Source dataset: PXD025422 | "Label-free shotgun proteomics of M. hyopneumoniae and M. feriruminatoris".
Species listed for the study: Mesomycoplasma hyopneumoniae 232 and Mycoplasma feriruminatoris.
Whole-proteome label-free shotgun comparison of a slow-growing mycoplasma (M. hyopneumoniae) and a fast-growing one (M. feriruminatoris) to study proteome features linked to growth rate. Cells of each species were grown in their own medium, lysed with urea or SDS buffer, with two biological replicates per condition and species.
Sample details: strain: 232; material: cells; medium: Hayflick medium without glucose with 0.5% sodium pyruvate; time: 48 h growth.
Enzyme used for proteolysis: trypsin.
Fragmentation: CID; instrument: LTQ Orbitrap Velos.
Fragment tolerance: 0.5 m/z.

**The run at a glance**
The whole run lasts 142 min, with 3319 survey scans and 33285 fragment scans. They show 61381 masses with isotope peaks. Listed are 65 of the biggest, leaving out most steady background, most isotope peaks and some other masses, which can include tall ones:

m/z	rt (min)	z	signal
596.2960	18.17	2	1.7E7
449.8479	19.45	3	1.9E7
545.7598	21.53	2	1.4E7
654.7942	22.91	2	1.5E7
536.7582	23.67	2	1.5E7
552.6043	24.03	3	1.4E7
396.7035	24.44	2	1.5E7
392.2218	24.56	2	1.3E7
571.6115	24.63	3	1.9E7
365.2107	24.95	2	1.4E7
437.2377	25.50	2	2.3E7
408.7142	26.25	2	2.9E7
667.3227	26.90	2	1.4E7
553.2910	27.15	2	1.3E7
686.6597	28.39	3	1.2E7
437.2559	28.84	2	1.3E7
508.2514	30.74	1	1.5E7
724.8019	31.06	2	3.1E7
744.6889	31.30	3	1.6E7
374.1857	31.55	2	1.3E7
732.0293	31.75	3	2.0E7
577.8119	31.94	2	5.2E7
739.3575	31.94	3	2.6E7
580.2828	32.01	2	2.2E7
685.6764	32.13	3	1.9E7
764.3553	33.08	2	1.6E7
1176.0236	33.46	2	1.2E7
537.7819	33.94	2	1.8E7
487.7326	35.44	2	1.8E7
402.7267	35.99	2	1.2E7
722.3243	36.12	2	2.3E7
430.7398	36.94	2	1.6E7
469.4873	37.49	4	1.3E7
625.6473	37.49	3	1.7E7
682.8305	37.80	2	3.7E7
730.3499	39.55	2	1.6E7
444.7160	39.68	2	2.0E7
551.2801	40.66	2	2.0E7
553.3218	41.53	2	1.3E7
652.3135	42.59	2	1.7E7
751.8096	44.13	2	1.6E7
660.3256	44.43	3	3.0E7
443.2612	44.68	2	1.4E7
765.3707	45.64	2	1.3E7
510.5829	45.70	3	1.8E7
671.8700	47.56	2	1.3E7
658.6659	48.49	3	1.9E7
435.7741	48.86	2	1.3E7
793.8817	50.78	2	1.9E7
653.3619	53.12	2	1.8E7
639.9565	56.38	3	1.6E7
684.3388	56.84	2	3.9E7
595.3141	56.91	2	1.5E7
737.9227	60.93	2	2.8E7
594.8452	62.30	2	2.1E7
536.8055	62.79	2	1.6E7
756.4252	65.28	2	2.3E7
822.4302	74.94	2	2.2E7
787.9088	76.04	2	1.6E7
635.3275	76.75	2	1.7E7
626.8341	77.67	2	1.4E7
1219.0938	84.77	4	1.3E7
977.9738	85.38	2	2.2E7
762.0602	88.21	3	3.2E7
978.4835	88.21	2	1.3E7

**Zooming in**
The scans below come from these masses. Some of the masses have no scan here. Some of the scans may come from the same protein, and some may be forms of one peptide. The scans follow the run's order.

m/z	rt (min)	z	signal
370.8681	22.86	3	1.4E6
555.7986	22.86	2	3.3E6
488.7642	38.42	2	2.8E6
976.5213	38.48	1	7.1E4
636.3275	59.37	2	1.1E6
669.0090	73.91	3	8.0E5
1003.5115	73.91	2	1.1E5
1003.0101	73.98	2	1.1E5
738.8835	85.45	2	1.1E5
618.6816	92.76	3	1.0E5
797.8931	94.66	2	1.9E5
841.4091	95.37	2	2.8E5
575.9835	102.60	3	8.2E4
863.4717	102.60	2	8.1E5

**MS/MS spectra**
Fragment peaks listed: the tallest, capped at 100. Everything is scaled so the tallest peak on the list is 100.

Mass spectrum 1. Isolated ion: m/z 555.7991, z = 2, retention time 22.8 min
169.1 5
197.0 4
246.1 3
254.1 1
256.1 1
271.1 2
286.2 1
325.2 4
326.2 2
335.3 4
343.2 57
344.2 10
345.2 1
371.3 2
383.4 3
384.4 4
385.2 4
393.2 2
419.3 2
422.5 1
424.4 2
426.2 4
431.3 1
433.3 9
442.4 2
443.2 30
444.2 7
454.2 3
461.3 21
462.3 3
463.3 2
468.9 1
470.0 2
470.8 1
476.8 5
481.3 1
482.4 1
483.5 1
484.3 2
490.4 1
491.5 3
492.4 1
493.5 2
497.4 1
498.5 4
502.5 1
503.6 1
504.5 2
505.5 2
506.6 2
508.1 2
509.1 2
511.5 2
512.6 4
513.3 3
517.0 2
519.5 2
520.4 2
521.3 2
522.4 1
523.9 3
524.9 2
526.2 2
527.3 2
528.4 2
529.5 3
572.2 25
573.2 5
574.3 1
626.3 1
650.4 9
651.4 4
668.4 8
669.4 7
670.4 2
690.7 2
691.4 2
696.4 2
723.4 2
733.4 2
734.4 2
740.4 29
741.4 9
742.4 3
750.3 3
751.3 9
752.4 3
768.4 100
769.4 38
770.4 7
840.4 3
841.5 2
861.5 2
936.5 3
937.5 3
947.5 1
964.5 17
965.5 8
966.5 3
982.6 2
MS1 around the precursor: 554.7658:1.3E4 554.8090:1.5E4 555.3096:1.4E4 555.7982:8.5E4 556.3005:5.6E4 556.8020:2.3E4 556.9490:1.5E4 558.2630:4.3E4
Peak labels: 246.1: y2, 271.1: b2, 325.2: y3-H2O, 343.2: y3, 426.2: b4-NH3, 433.3: b8²⁺, 442.4: y4, 443.2: b4, 444.2: b4 iso1, 521.3: y5-H2O, 572.2: b5, 573.2: b5 iso1, 650.4: y6-H2O, 668.4: y6, 740.4: a7, 750.3: b7-H2O, 751.3: b7-NH3, 752.4: b7-NH3 iso1, 768.4: b7, 769.4: b7 iso1, 840.4: y8, 841.5: y8 iso1, 964.5: b9, 965.5: b9 iso1
Possible identities:
  NRGDEPVPVK: high

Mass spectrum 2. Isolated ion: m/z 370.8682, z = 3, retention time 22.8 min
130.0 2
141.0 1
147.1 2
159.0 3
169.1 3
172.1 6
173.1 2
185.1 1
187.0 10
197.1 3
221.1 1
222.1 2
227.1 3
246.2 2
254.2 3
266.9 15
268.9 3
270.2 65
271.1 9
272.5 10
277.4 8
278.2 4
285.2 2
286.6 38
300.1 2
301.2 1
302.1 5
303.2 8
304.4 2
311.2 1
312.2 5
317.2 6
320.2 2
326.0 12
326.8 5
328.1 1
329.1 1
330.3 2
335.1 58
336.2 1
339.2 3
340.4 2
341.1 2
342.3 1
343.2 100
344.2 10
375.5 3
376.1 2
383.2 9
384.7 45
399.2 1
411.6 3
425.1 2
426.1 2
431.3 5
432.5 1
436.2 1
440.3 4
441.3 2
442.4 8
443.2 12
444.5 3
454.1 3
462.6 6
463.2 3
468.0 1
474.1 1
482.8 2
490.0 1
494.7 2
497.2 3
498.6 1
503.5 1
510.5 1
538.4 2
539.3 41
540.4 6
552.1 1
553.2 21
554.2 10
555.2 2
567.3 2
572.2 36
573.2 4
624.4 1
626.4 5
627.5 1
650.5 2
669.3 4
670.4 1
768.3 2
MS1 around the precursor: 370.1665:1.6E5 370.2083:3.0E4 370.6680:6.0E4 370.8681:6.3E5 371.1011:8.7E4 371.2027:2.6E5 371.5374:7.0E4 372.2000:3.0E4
Same neutral mass as scan 1, at another charge and at about the same time. Shared peaks include that scan's b4, b5, y3 and y4.
Peak labels: 130.0: y1-NH3, 147.1: y1, 270.2: y5²⁺, 286.6: b5²⁺, 335.1: b6²⁺ or y6²⁺, 343.2: y3, 383.2: y7-H2O²⁺, 384.7: b7²⁺, 426.1: b4-NH3, 442.4: y4, 443.2: b4, 482.8: b9²⁺, 539.3: y5, 540.4: y5 iso1, 572.2: b5, 573.2: b5 iso1, 669.3: b6, 670.4: b6 iso1
Possible identities:
  NRGDEPVPVK: high

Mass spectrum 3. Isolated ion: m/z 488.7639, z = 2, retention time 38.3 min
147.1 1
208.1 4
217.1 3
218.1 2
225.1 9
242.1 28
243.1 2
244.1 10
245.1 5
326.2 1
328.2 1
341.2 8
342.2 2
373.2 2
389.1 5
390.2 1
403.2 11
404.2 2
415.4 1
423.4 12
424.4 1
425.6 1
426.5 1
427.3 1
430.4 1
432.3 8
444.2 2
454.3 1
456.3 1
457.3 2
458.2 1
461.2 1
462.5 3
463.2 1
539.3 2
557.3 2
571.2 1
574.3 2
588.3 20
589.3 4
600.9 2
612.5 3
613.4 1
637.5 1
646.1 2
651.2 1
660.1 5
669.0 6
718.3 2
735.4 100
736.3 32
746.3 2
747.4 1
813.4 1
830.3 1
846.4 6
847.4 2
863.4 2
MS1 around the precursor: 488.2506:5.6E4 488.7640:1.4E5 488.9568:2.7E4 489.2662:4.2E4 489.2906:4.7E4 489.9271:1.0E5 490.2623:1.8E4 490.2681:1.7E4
Peak labels: 218.1: y2, 225.1: b2-NH3, 242.1: b2, 389.1: b3, 390.2: b3 iso1, 403.2: y4, 404.2: y4 iso1, 432.3: y8²⁺, 574.3: b5, 588.3: y6, 589.3: y6 iso1, 718.3: y7-NH3, 735.4: y7, 736.3: y7 iso1, 846.4: y8-NH3, 847.4: y8-NH3 iso1, 863.4: y8
Possible identities:
  LQFNAGQAK: high

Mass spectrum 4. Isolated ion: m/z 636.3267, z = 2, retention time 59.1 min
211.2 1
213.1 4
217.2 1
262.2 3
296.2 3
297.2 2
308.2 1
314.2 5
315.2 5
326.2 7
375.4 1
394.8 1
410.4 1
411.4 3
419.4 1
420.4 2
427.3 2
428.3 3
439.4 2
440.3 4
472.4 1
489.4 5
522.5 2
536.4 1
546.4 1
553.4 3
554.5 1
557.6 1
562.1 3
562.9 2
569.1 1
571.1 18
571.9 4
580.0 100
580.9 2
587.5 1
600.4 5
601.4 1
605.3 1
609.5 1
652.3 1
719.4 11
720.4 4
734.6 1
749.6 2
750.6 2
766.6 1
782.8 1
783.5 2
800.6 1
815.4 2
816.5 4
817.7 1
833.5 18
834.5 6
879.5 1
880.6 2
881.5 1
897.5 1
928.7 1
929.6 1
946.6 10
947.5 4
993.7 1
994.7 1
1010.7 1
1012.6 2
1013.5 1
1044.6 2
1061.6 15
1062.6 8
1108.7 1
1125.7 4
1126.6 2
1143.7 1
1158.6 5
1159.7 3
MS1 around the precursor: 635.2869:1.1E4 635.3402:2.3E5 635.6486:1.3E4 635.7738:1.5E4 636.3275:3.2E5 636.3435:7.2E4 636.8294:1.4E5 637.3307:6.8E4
Peak labels: 262.2: y2, 326.2: b3, 411.4: a4, 489.4: y4, 553.4: b5, 554.5: b5 iso1, 571.1: y10-H2O²⁺, 580.0: y10²⁺, 600.4: y5-H2O, 719.4: y6, 720.4: y6 iso1, 815.4: y7-H2O, 816.5: y7-NH3, 817.7: y7-NH3 iso1, 833.5: y7, 834.5: y7 iso1, 946.6: y8, 947.5: y8 iso1, 1061.6: y9, 1062.6: y9 iso1, 1125.7: b10, 1126.6: b10 iso1, 1158.6: y10, 1159.7: y10 iso1
Possible identities:
  LPDLNTENLDK: high

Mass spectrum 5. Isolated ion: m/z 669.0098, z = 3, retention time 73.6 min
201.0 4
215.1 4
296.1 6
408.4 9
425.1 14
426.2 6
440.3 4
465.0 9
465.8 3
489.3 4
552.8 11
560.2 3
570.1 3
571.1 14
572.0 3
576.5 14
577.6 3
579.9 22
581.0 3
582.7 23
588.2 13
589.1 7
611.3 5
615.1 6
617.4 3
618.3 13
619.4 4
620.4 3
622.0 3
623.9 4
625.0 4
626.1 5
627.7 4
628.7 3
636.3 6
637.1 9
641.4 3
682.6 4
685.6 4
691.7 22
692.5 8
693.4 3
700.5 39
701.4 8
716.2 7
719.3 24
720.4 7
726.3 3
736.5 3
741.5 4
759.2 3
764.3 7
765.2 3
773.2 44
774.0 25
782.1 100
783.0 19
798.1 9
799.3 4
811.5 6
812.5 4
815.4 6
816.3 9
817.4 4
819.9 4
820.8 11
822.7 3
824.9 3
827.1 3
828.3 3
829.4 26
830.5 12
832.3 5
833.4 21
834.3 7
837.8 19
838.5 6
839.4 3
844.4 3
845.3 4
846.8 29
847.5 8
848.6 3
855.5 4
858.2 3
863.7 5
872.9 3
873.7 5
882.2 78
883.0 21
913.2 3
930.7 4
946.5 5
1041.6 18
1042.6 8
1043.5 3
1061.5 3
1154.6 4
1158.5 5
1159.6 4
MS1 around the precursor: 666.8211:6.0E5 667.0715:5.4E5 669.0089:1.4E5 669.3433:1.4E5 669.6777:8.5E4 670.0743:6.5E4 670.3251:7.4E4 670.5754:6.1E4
Compared with scan 4, the neutral mass is about 733.37 Da heavier. The peaks in common include scan 4's y4, y6, y7, y8, y9, y10 and y10²⁺.
Peak labels: 215.1: a2, 425.1: b4-H2O, 489.3: y4, 579.9: y10²⁺, 618.3: y5, 619.4: y5 iso1, 700.5: y12²⁺, 719.3: y6, 720.4: y6 iso1, 773.2: y13-H2O²⁺, 782.1: y13²⁺, 816.3: y7-NH3 or b14²⁺, 829.4: b7-H2O, 833.4: y7, 834.3: y7 iso1, 846.8: y14²⁺, 847.5: b7, 848.6: b7 iso1, 882.2: y15²⁺, 946.5: y8, 1041.6: b9-H2O, 1042.6: b9-H2O iso1, 1061.5: y9, 1158.5: y10, 1159.6: y10 iso1
Possible identities:
  EIAEYKLPDLNTENLDK: high

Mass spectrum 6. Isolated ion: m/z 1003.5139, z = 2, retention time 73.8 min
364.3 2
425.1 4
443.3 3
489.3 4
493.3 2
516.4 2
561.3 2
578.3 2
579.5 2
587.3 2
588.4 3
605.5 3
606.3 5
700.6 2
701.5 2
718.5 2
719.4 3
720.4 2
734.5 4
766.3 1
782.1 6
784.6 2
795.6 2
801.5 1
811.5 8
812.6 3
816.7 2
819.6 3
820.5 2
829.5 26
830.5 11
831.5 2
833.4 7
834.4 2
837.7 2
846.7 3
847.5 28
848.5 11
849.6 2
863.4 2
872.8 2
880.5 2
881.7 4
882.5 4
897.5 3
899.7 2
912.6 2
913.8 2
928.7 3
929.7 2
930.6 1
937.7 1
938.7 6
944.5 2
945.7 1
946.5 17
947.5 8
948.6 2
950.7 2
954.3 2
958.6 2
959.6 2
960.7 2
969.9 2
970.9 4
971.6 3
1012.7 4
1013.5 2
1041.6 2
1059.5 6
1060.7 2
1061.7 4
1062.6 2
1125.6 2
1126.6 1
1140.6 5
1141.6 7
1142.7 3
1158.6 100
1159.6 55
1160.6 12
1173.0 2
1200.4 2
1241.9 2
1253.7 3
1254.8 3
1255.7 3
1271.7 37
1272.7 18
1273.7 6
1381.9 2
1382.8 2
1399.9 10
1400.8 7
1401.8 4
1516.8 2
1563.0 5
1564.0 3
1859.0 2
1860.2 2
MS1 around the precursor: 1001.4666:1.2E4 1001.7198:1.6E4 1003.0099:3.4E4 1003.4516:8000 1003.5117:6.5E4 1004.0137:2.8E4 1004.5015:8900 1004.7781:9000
Peak labels: 443.3: b4, 489.3: y4, 588.4: b5-H2O, 606.3: b5, 700.6: y12²⁺, 719.4: y6, 720.4: y6 iso1, 734.5: b6, 782.1: y13²⁺, 819.6: a7, 829.5: b7-H2O, 833.4: y7, 834.4: y7 iso1, 846.7: y14²⁺, 847.5: b7, 848.5: b7 iso1, 928.7: y8-H2O, 938.7: y16²⁺, 946.5: y8, 947.5: y8 iso1, 1059.5: b9, 1060.7: b9 iso1, 1061.7: y9, 1062.6: y9 iso1, 1140.6: y10-H2O, 1141.6: y10-NH3, 1142.7: y10-NH3 iso1, 1158.6: y10, 1159.6: y10 iso1, 1253.7: y11-H2O, 1254.8: y11-NH3, 1255.7: y11-NH3 iso1, 1271.7: y11, 1272.7: y11 iso1, 1381.9: y12-H2O, 1399.9: y12, 1400.8: y12 iso1, 1516.8: b13
Possible identities:
  EIAEYKLPDLNTENLDK picked at isotope +1: high

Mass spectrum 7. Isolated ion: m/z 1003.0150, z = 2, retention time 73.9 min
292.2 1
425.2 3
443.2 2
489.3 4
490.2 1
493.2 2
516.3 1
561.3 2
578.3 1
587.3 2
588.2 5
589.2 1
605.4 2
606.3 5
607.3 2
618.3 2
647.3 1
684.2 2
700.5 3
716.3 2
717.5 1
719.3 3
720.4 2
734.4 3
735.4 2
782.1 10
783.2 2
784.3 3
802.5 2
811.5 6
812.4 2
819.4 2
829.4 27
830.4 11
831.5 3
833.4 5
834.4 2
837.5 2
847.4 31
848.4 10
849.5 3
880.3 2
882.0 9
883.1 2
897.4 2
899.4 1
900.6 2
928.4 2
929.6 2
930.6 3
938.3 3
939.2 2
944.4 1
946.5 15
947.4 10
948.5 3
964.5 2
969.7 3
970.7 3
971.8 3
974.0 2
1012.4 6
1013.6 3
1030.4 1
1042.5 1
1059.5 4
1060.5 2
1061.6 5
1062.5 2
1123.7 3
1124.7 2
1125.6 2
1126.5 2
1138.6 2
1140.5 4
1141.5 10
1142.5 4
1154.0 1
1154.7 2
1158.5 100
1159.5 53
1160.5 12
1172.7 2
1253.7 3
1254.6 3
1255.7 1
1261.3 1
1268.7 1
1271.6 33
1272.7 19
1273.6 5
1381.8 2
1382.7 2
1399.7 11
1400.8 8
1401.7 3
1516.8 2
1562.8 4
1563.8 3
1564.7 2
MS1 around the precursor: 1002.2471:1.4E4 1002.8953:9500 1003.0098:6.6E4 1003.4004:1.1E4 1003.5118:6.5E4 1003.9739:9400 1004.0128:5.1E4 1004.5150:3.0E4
Same neutral mass as scan 5, in a different charge state and at about the same time. Shared peaks include that scan's y6, y7, y8, y9, y10, y12²⁺, y13²⁺ and y15²⁺.
Peak labels: 425.2: b4-H2O, 443.2: b4, 489.3: y4, 490.2: y4 iso1, 588.2: b5-H2O, 589.2: b5-H2O iso1, 606.3: b5, 607.3: b5 iso1, 618.3: y5, 700.5: y12²⁺, 716.3: b6-H2O, 717.5: b6-H2O iso1, 719.3: y6, 720.4: y6 iso1, 734.4: b6, 735.4: b6 iso1, 782.1: y13²⁺, 819.4: a7, 829.4: b7-H2O, 833.4: y7, 834.4: y7 iso1, 847.4: b7, 848.4: b7 iso1, 882.0: y15²⁺, 946.5: y8, 947.4: y8 iso1, 1059.5: b9, 1060.5: b9 iso1, 1061.6: y9, 1062.5: y9 iso1, 1140.5: y10-H2O, 1141.5: y10-NH3, 1142.5: y10-NH3 iso1, 1158.5: y10, 1159.5: y10 iso1, 1172.7: b10, 1253.7: y11-H2O, 1271.6: y11, 1272.7: y11 iso1, 1381.8: y12-H2O, 1382.7: y12-NH3, 1399.7: y12, 1400.8: y12 iso1, 1562.8: y13, 1563.8: y13 iso1
Possible identities:
  EIAEYKLPDLNTENLDK: high

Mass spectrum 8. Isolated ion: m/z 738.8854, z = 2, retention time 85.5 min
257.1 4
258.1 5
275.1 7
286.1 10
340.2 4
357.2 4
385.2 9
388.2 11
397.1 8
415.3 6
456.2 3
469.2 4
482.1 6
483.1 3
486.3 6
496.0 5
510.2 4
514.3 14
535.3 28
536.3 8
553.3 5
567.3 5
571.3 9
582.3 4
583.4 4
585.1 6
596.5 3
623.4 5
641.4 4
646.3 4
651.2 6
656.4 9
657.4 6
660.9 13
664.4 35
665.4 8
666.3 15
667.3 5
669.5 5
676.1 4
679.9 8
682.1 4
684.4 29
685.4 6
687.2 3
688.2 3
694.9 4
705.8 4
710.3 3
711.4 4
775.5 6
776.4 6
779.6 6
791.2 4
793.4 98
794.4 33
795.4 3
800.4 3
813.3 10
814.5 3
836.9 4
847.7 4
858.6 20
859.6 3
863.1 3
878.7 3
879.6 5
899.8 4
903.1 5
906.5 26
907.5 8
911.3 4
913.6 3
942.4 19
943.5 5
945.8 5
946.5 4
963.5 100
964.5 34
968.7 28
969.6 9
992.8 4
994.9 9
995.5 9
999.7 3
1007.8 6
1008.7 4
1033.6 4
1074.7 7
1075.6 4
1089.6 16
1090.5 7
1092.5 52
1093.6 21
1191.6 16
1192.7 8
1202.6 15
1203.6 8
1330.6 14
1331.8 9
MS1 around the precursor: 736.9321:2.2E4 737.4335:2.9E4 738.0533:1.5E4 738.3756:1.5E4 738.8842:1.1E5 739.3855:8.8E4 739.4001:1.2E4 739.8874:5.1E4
Peak labels: 257.1: y2-H2O, 275.1: y2, 286.1: b3, 357.2: a4, 385.2: b4, 388.2: y3, 486.3: a5, 514.3: b5, 535.3: y4, 536.3: y4 iso1, 553.3: b6-H2O, 571.3: b6, 646.3: y5-H2O, 656.4: a7, 660.9: y11²⁺, 664.4: y5, 665.4: y5 iso1, 666.3: b7-H2O, 667.3: b7-H2O iso1, 684.4: b7, 685.4: b7 iso1, 775.5: y6-H2O, 793.4: y6, 794.4: y6 iso1, 813.3: b8, 814.5: b8 iso1, 906.5: y7, 907.5: y7 iso1, 942.4: b9, 943.5: b9 iso1, 963.5: y8, 964.5: y8 iso1, 1089.6: b10, 1090.5: b10 iso1, 1092.5: y9, 1093.6: y9 iso1, 1191.6: y10, 1192.7: y10 iso1, 1202.6: b11, 1203.6: b11 iso1, 1330.6: b12, 1331.8: b12 iso1
Possible identities:
  GVEVEGIEEFIQK: high

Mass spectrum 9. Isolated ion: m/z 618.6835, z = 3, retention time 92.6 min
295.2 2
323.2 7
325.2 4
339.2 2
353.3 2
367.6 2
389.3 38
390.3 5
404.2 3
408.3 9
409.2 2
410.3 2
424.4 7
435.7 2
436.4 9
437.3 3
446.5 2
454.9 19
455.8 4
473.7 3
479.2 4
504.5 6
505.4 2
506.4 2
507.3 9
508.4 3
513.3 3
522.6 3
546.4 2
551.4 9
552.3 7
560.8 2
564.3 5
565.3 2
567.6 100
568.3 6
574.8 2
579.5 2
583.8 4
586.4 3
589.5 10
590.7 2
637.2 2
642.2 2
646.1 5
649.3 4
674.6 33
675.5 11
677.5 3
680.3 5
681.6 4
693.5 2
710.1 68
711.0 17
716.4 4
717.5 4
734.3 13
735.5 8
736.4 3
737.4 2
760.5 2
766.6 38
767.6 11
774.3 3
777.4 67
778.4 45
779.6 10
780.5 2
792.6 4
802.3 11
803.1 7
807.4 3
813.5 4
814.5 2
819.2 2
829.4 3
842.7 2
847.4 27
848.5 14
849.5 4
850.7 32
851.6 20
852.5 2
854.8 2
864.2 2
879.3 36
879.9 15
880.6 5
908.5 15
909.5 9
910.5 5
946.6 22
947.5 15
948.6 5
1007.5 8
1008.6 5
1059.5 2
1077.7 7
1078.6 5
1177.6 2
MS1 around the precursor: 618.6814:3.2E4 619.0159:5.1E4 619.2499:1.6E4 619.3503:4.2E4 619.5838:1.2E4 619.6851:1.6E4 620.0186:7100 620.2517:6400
Peak labels: 323.2: b4, 389.3: y6²⁺, 404.2: y3, 408.3: a5, 436.4: b5, 437.3: b5 iso1, 454.9: y7²⁺, 507.3: b6, 508.4: b6 iso1, 551.4: y4, 560.8: y9²⁺, 564.3: b7, 567.6: y16³⁺, 589.5: y10²⁺, 674.6: y12²⁺, 677.5: b8, 680.3: y5, 710.1: y13²⁺, 716.4: b9-H2O, 734.3: b9, 735.5: b9 iso1, 766.6: y14²⁺, 777.4: y6, 802.3: y15²⁺, 847.4: b10, 848.5: b10 iso1, 850.7: y16²⁺, 879.3: y17²⁺, 908.5: y7, 909.5: y7 iso1, 946.6: b11, 947.5: b11 iso1, 1007.5: y8, 1008.6: y8 iso1, 1077.7: b12, 1078.6: b12 iso1, 1177.6: y10
Possible identities:
  PGPALAGLGIVMPEFTRK: high

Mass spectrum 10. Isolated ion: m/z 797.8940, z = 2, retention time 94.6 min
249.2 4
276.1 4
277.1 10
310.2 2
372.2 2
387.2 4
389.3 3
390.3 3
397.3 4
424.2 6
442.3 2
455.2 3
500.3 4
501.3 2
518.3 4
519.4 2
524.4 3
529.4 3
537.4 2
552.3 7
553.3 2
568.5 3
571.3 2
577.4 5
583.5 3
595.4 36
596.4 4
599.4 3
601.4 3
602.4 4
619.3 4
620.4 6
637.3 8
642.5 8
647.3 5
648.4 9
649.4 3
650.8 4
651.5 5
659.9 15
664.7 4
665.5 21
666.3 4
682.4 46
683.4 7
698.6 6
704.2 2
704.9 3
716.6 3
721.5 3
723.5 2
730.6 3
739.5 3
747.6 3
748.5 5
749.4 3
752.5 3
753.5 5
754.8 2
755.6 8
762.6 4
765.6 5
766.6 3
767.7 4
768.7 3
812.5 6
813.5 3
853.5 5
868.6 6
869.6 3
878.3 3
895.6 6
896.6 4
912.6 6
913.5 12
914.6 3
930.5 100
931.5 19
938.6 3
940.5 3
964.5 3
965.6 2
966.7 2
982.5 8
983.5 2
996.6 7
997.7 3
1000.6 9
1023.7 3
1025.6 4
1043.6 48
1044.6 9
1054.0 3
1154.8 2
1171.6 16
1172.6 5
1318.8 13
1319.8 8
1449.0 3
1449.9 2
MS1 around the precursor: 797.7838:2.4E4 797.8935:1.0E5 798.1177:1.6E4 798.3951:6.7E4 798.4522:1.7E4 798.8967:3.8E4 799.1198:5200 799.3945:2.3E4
Peak labels: 249.2: a2, 277.1: b2, 310.2: y2, 397.3: y3, 424.2: b3, 524.4: a4, 552.3: b4, 553.3: b4 iso1, 595.4: y5, 596.4: y5 iso1, 637.3: a5, 647.3: b5-H2O, 648.4: b5-NH3, 649.4: b5-NH3 iso1, 659.9: y11²⁺, 665.5: b5, 666.3: b5 iso1, 682.4: y6, 683.4: y6 iso1, 812.5: b6, 813.5: b6 iso1, 895.6: b7-H2O, 896.6: b7-H2O iso1, 912.6: y8-H2O, 913.5: b7, 914.6: b7 iso1, 930.5: y8, 931.5: y8 iso1, 982.5: b8-H2O, 1000.6: b8, 1025.6: y9-H2O, 1043.6: y9, 1044.6: y9 iso1, 1171.6: y10, 1172.6: y10 iso1, 1318.8: y11, 1319.8: y11 iso1
Possible identities:
  FEFQLFTSPTSYK: high

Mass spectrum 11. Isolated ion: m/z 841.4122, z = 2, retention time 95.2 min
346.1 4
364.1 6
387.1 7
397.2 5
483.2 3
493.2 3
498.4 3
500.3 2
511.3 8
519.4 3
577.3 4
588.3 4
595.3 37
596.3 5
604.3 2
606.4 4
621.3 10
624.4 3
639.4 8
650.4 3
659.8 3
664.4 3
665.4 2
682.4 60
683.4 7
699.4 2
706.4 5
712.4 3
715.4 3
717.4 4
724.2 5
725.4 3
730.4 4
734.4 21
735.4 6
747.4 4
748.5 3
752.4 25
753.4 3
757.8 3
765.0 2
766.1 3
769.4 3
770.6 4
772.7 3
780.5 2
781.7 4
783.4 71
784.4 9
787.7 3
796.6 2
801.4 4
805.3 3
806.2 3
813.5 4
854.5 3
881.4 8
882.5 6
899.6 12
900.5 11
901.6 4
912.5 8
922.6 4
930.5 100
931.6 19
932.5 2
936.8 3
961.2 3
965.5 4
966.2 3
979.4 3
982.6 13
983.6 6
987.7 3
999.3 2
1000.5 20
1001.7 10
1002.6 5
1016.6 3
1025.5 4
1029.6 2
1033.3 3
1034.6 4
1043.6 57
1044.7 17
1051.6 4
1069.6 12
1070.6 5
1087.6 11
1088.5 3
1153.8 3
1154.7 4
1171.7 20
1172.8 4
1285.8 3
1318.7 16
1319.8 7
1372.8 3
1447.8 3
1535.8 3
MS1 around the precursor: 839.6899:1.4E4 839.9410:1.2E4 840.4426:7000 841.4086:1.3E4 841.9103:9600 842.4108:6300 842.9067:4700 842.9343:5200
Relative to scan 10, this peptide measures about 87.04 Da heavier. The peaks in common include that scan's y3, y5, y6, y8, y9, y10 and y11. Moved by the same mass: scan 10's b2 to 364.1 (b3 here), b3 to 511.3 (b4 here), b4 to 639.4 (b5 here), b5 to 752.4 (b6 here), b6 to 899.6 (b7 here).
Peak labels: 346.1: b3-H2O, 364.1: b3, 397.2: y3, 483.2: a4, 493.2: b4-H2O, 498.4: y4, 511.3: b4, 595.3: y5, 596.3: y5 iso1, 621.3: b5-H2O, 639.4: b5, 664.4: y6-H2O, 682.4: y6, 683.4: y6 iso1, 734.4: b6-H2O, 752.4: b6, 753.4: b6 iso1, 783.4: y7, 784.4: y7 iso1, 881.4: b7-H2O, 899.6: b7, 912.5: y8-H2O, 930.5: y8, 931.6: y8 iso1, 982.6: b8-H2O, 1000.5: b8, 1001.7: b8 iso1, 1025.5: y9-H2O, 1043.6: y9, 1044.7: y9 iso1, 1069.6: b9-H2O, 1087.6: b9, 1088.5: b9 iso1, 1154.7: y10-NH3, 1171.7: y10, 1172.8: y10 iso1, 1318.7: y11, 1319.8: y11 iso1, 1372.8: b12, 1447.8: y12, 1535.8: b13
Possible identities:
  SFEFQLFTSPTSYK: high

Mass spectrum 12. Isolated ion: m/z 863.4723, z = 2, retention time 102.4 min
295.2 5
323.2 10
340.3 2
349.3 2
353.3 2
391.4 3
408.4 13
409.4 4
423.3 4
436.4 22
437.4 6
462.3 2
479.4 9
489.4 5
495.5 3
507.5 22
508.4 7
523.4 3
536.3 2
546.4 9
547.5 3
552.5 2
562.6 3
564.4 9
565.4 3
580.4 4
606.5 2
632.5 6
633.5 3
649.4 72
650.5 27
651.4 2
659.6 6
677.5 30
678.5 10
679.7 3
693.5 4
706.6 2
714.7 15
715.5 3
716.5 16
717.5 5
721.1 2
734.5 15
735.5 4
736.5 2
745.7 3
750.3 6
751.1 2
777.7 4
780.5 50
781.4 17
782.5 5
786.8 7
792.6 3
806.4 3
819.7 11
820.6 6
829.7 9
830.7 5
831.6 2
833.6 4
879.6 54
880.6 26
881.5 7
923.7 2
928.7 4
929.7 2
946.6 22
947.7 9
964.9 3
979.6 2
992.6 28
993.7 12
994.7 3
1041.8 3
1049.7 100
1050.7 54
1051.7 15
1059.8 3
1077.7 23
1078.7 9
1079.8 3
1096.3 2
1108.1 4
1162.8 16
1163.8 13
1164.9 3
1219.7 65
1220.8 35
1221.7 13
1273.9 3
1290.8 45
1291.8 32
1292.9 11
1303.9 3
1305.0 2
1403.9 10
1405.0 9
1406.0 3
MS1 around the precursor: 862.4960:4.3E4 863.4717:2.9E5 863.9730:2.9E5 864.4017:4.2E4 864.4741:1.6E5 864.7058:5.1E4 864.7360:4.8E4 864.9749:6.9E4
Relative to scan 9, the neutral mass is about 128.10 Da lighter. Recurring here: scan 9's b4, b5, b6, b7, b8, b9, b11 and b12. Moved by the same mass: scan 9's y4 to 423.3 (y3 here), y5 to 552.5 (y4 here), y6 to 649.4 (y5 here), y7 to 780.5 (y6 here), y8 to 879.6 (y7 here).
Peak labels: 295.2: a4, 323.2: b4, 408.4: a5, 423.3: y3, 436.4: b5, 437.4: b5 iso1, 479.4: a6, 489.4: b6-H2O, 507.5: b6, 508.4: b6 iso1, 536.3: a7, 546.4: b7-H2O, 547.5: b7-H2O iso1, 552.5: y4, 564.4: b7, 565.4: b7 iso1, 632.5: y5-NH3, 633.5: y5-NH3 iso1, 649.4: y5, 650.5: y5 iso1, 677.5: b8, 678.5: b8 iso1, 706.6: a9, 716.5: b9-H2O, 717.5: b9-H2O iso1, 734.5: b9, 735.5: b9 iso1, 780.5: y6, 781.4: y6 iso1, 829.7: b10-H2O, 830.7: b10-H2O iso1, 879.6: y7, 880.6: y7 iso1, 928.7: b11-H2O, 929.7: b11-H2O iso1, 946.6: b11, 947.7: b11 iso1, 992.6: y8, 993.7: y8 iso1, 1049.7: y9, 1050.7: y9 iso1, 1059.8: b12-H2O, 1077.7: b12, 1078.7: b12 iso1, 1162.8: y10, 1163.8: y10 iso1, 1219.7: y11, 1220.8: y11 iso1, 1290.8: y12, 1291.8: y12 iso1, 1303.9: b14, 1305.0: b14 iso1, 1403.9: y13, 1405.0: y13 iso1
Possible identities:
  PGPALAGLGIVMPEFTR: high

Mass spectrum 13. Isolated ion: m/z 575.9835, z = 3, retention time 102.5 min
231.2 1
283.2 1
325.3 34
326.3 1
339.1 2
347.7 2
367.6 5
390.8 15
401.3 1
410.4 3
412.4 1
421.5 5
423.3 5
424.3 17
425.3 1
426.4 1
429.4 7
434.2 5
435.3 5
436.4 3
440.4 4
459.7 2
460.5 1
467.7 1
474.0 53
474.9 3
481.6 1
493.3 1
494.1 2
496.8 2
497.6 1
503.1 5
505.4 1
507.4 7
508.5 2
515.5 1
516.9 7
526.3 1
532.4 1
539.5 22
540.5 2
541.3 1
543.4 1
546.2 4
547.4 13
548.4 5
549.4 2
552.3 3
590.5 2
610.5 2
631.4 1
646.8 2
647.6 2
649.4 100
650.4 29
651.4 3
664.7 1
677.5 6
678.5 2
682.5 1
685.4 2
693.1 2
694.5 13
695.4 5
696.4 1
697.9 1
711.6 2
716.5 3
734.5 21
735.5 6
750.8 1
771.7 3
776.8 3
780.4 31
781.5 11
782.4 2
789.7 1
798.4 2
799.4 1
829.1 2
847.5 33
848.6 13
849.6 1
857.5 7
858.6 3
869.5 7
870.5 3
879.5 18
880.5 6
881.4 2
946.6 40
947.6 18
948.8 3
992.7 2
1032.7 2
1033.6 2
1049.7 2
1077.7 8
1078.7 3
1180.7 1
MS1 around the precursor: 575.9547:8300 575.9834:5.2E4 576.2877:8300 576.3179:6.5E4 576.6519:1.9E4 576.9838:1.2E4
Same neutral mass as scan 12, at another charge and at about the same time. The peaks in common include scan 12's b9, b11, b12, y3, y4, y5, y6 and y7.
Peak labels: 325.3: y5²⁺, 390.8: y6²⁺, 423.3: y3, 424.3: b10²⁺, 440.4: y7²⁺, 474.0: b11²⁺, 507.4: b6, 508.5: b6 iso1, 539.5: b12²⁺, 547.4: b7-NH3, 548.4: b7-NH3 iso1, 552.3: y4, 649.4: y5, 650.4: y5 iso1, 677.5: b8, 678.5: b8 iso1, 716.5: b9-H2O, 734.5: b9, 735.5: b9 iso1, 780.4: y6, 781.5: y6 iso1, 847.5: b10, 848.6: b10 iso1, 879.5: y7, 880.5: y7 iso1, 946.6: b11, 947.6: b11 iso1, 1077.7: b12, 1078.7: b12 iso1
Possible identities:
  PGPALAGLGIVMPEFTR: high

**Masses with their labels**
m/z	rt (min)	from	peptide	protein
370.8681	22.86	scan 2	NRGDEPVPVK	rplK
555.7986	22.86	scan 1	NRGDEPVPVK	rplK
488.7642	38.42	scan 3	LQFNAGQAK	rplK
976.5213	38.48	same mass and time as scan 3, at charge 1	LQFNAGQAK	rplK
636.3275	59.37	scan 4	LPDLNTENLDK	rplK
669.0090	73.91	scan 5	EIAEYKLPDLNTENLDK	rplK
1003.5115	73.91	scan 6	EIAEYKLPDLNTENLDK picked at isotope +1	rplK
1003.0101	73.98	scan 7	EIAEYKLPDLNTENLDK	rplK
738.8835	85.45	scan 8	GVEVEGIEEFIQK	rplK
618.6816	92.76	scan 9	PGPALAGLGIVMPEFTRK	rplK
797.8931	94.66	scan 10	FEFQLFTSPTSYK	rplK
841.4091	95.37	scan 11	SFEFQLFTSPTSYK	rplK
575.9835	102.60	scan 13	PGPALAGLGIVMPEFTR	rplK
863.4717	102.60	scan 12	PGPALAGLGIVMPEFTR	rplK

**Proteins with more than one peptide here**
- Scans 1, 2, 3, 4, 5, 6, 7, 8, 9, 10, 11, 12 and 13: 9 peptides of Large ribosomal subunit protein uL11 (rplK, Q600J6, Mesomycoplasma hyopneumoniae). These scans cover residues 12-38, 45-54, 62-75, 104-120 and 133-145 of its 149 residues.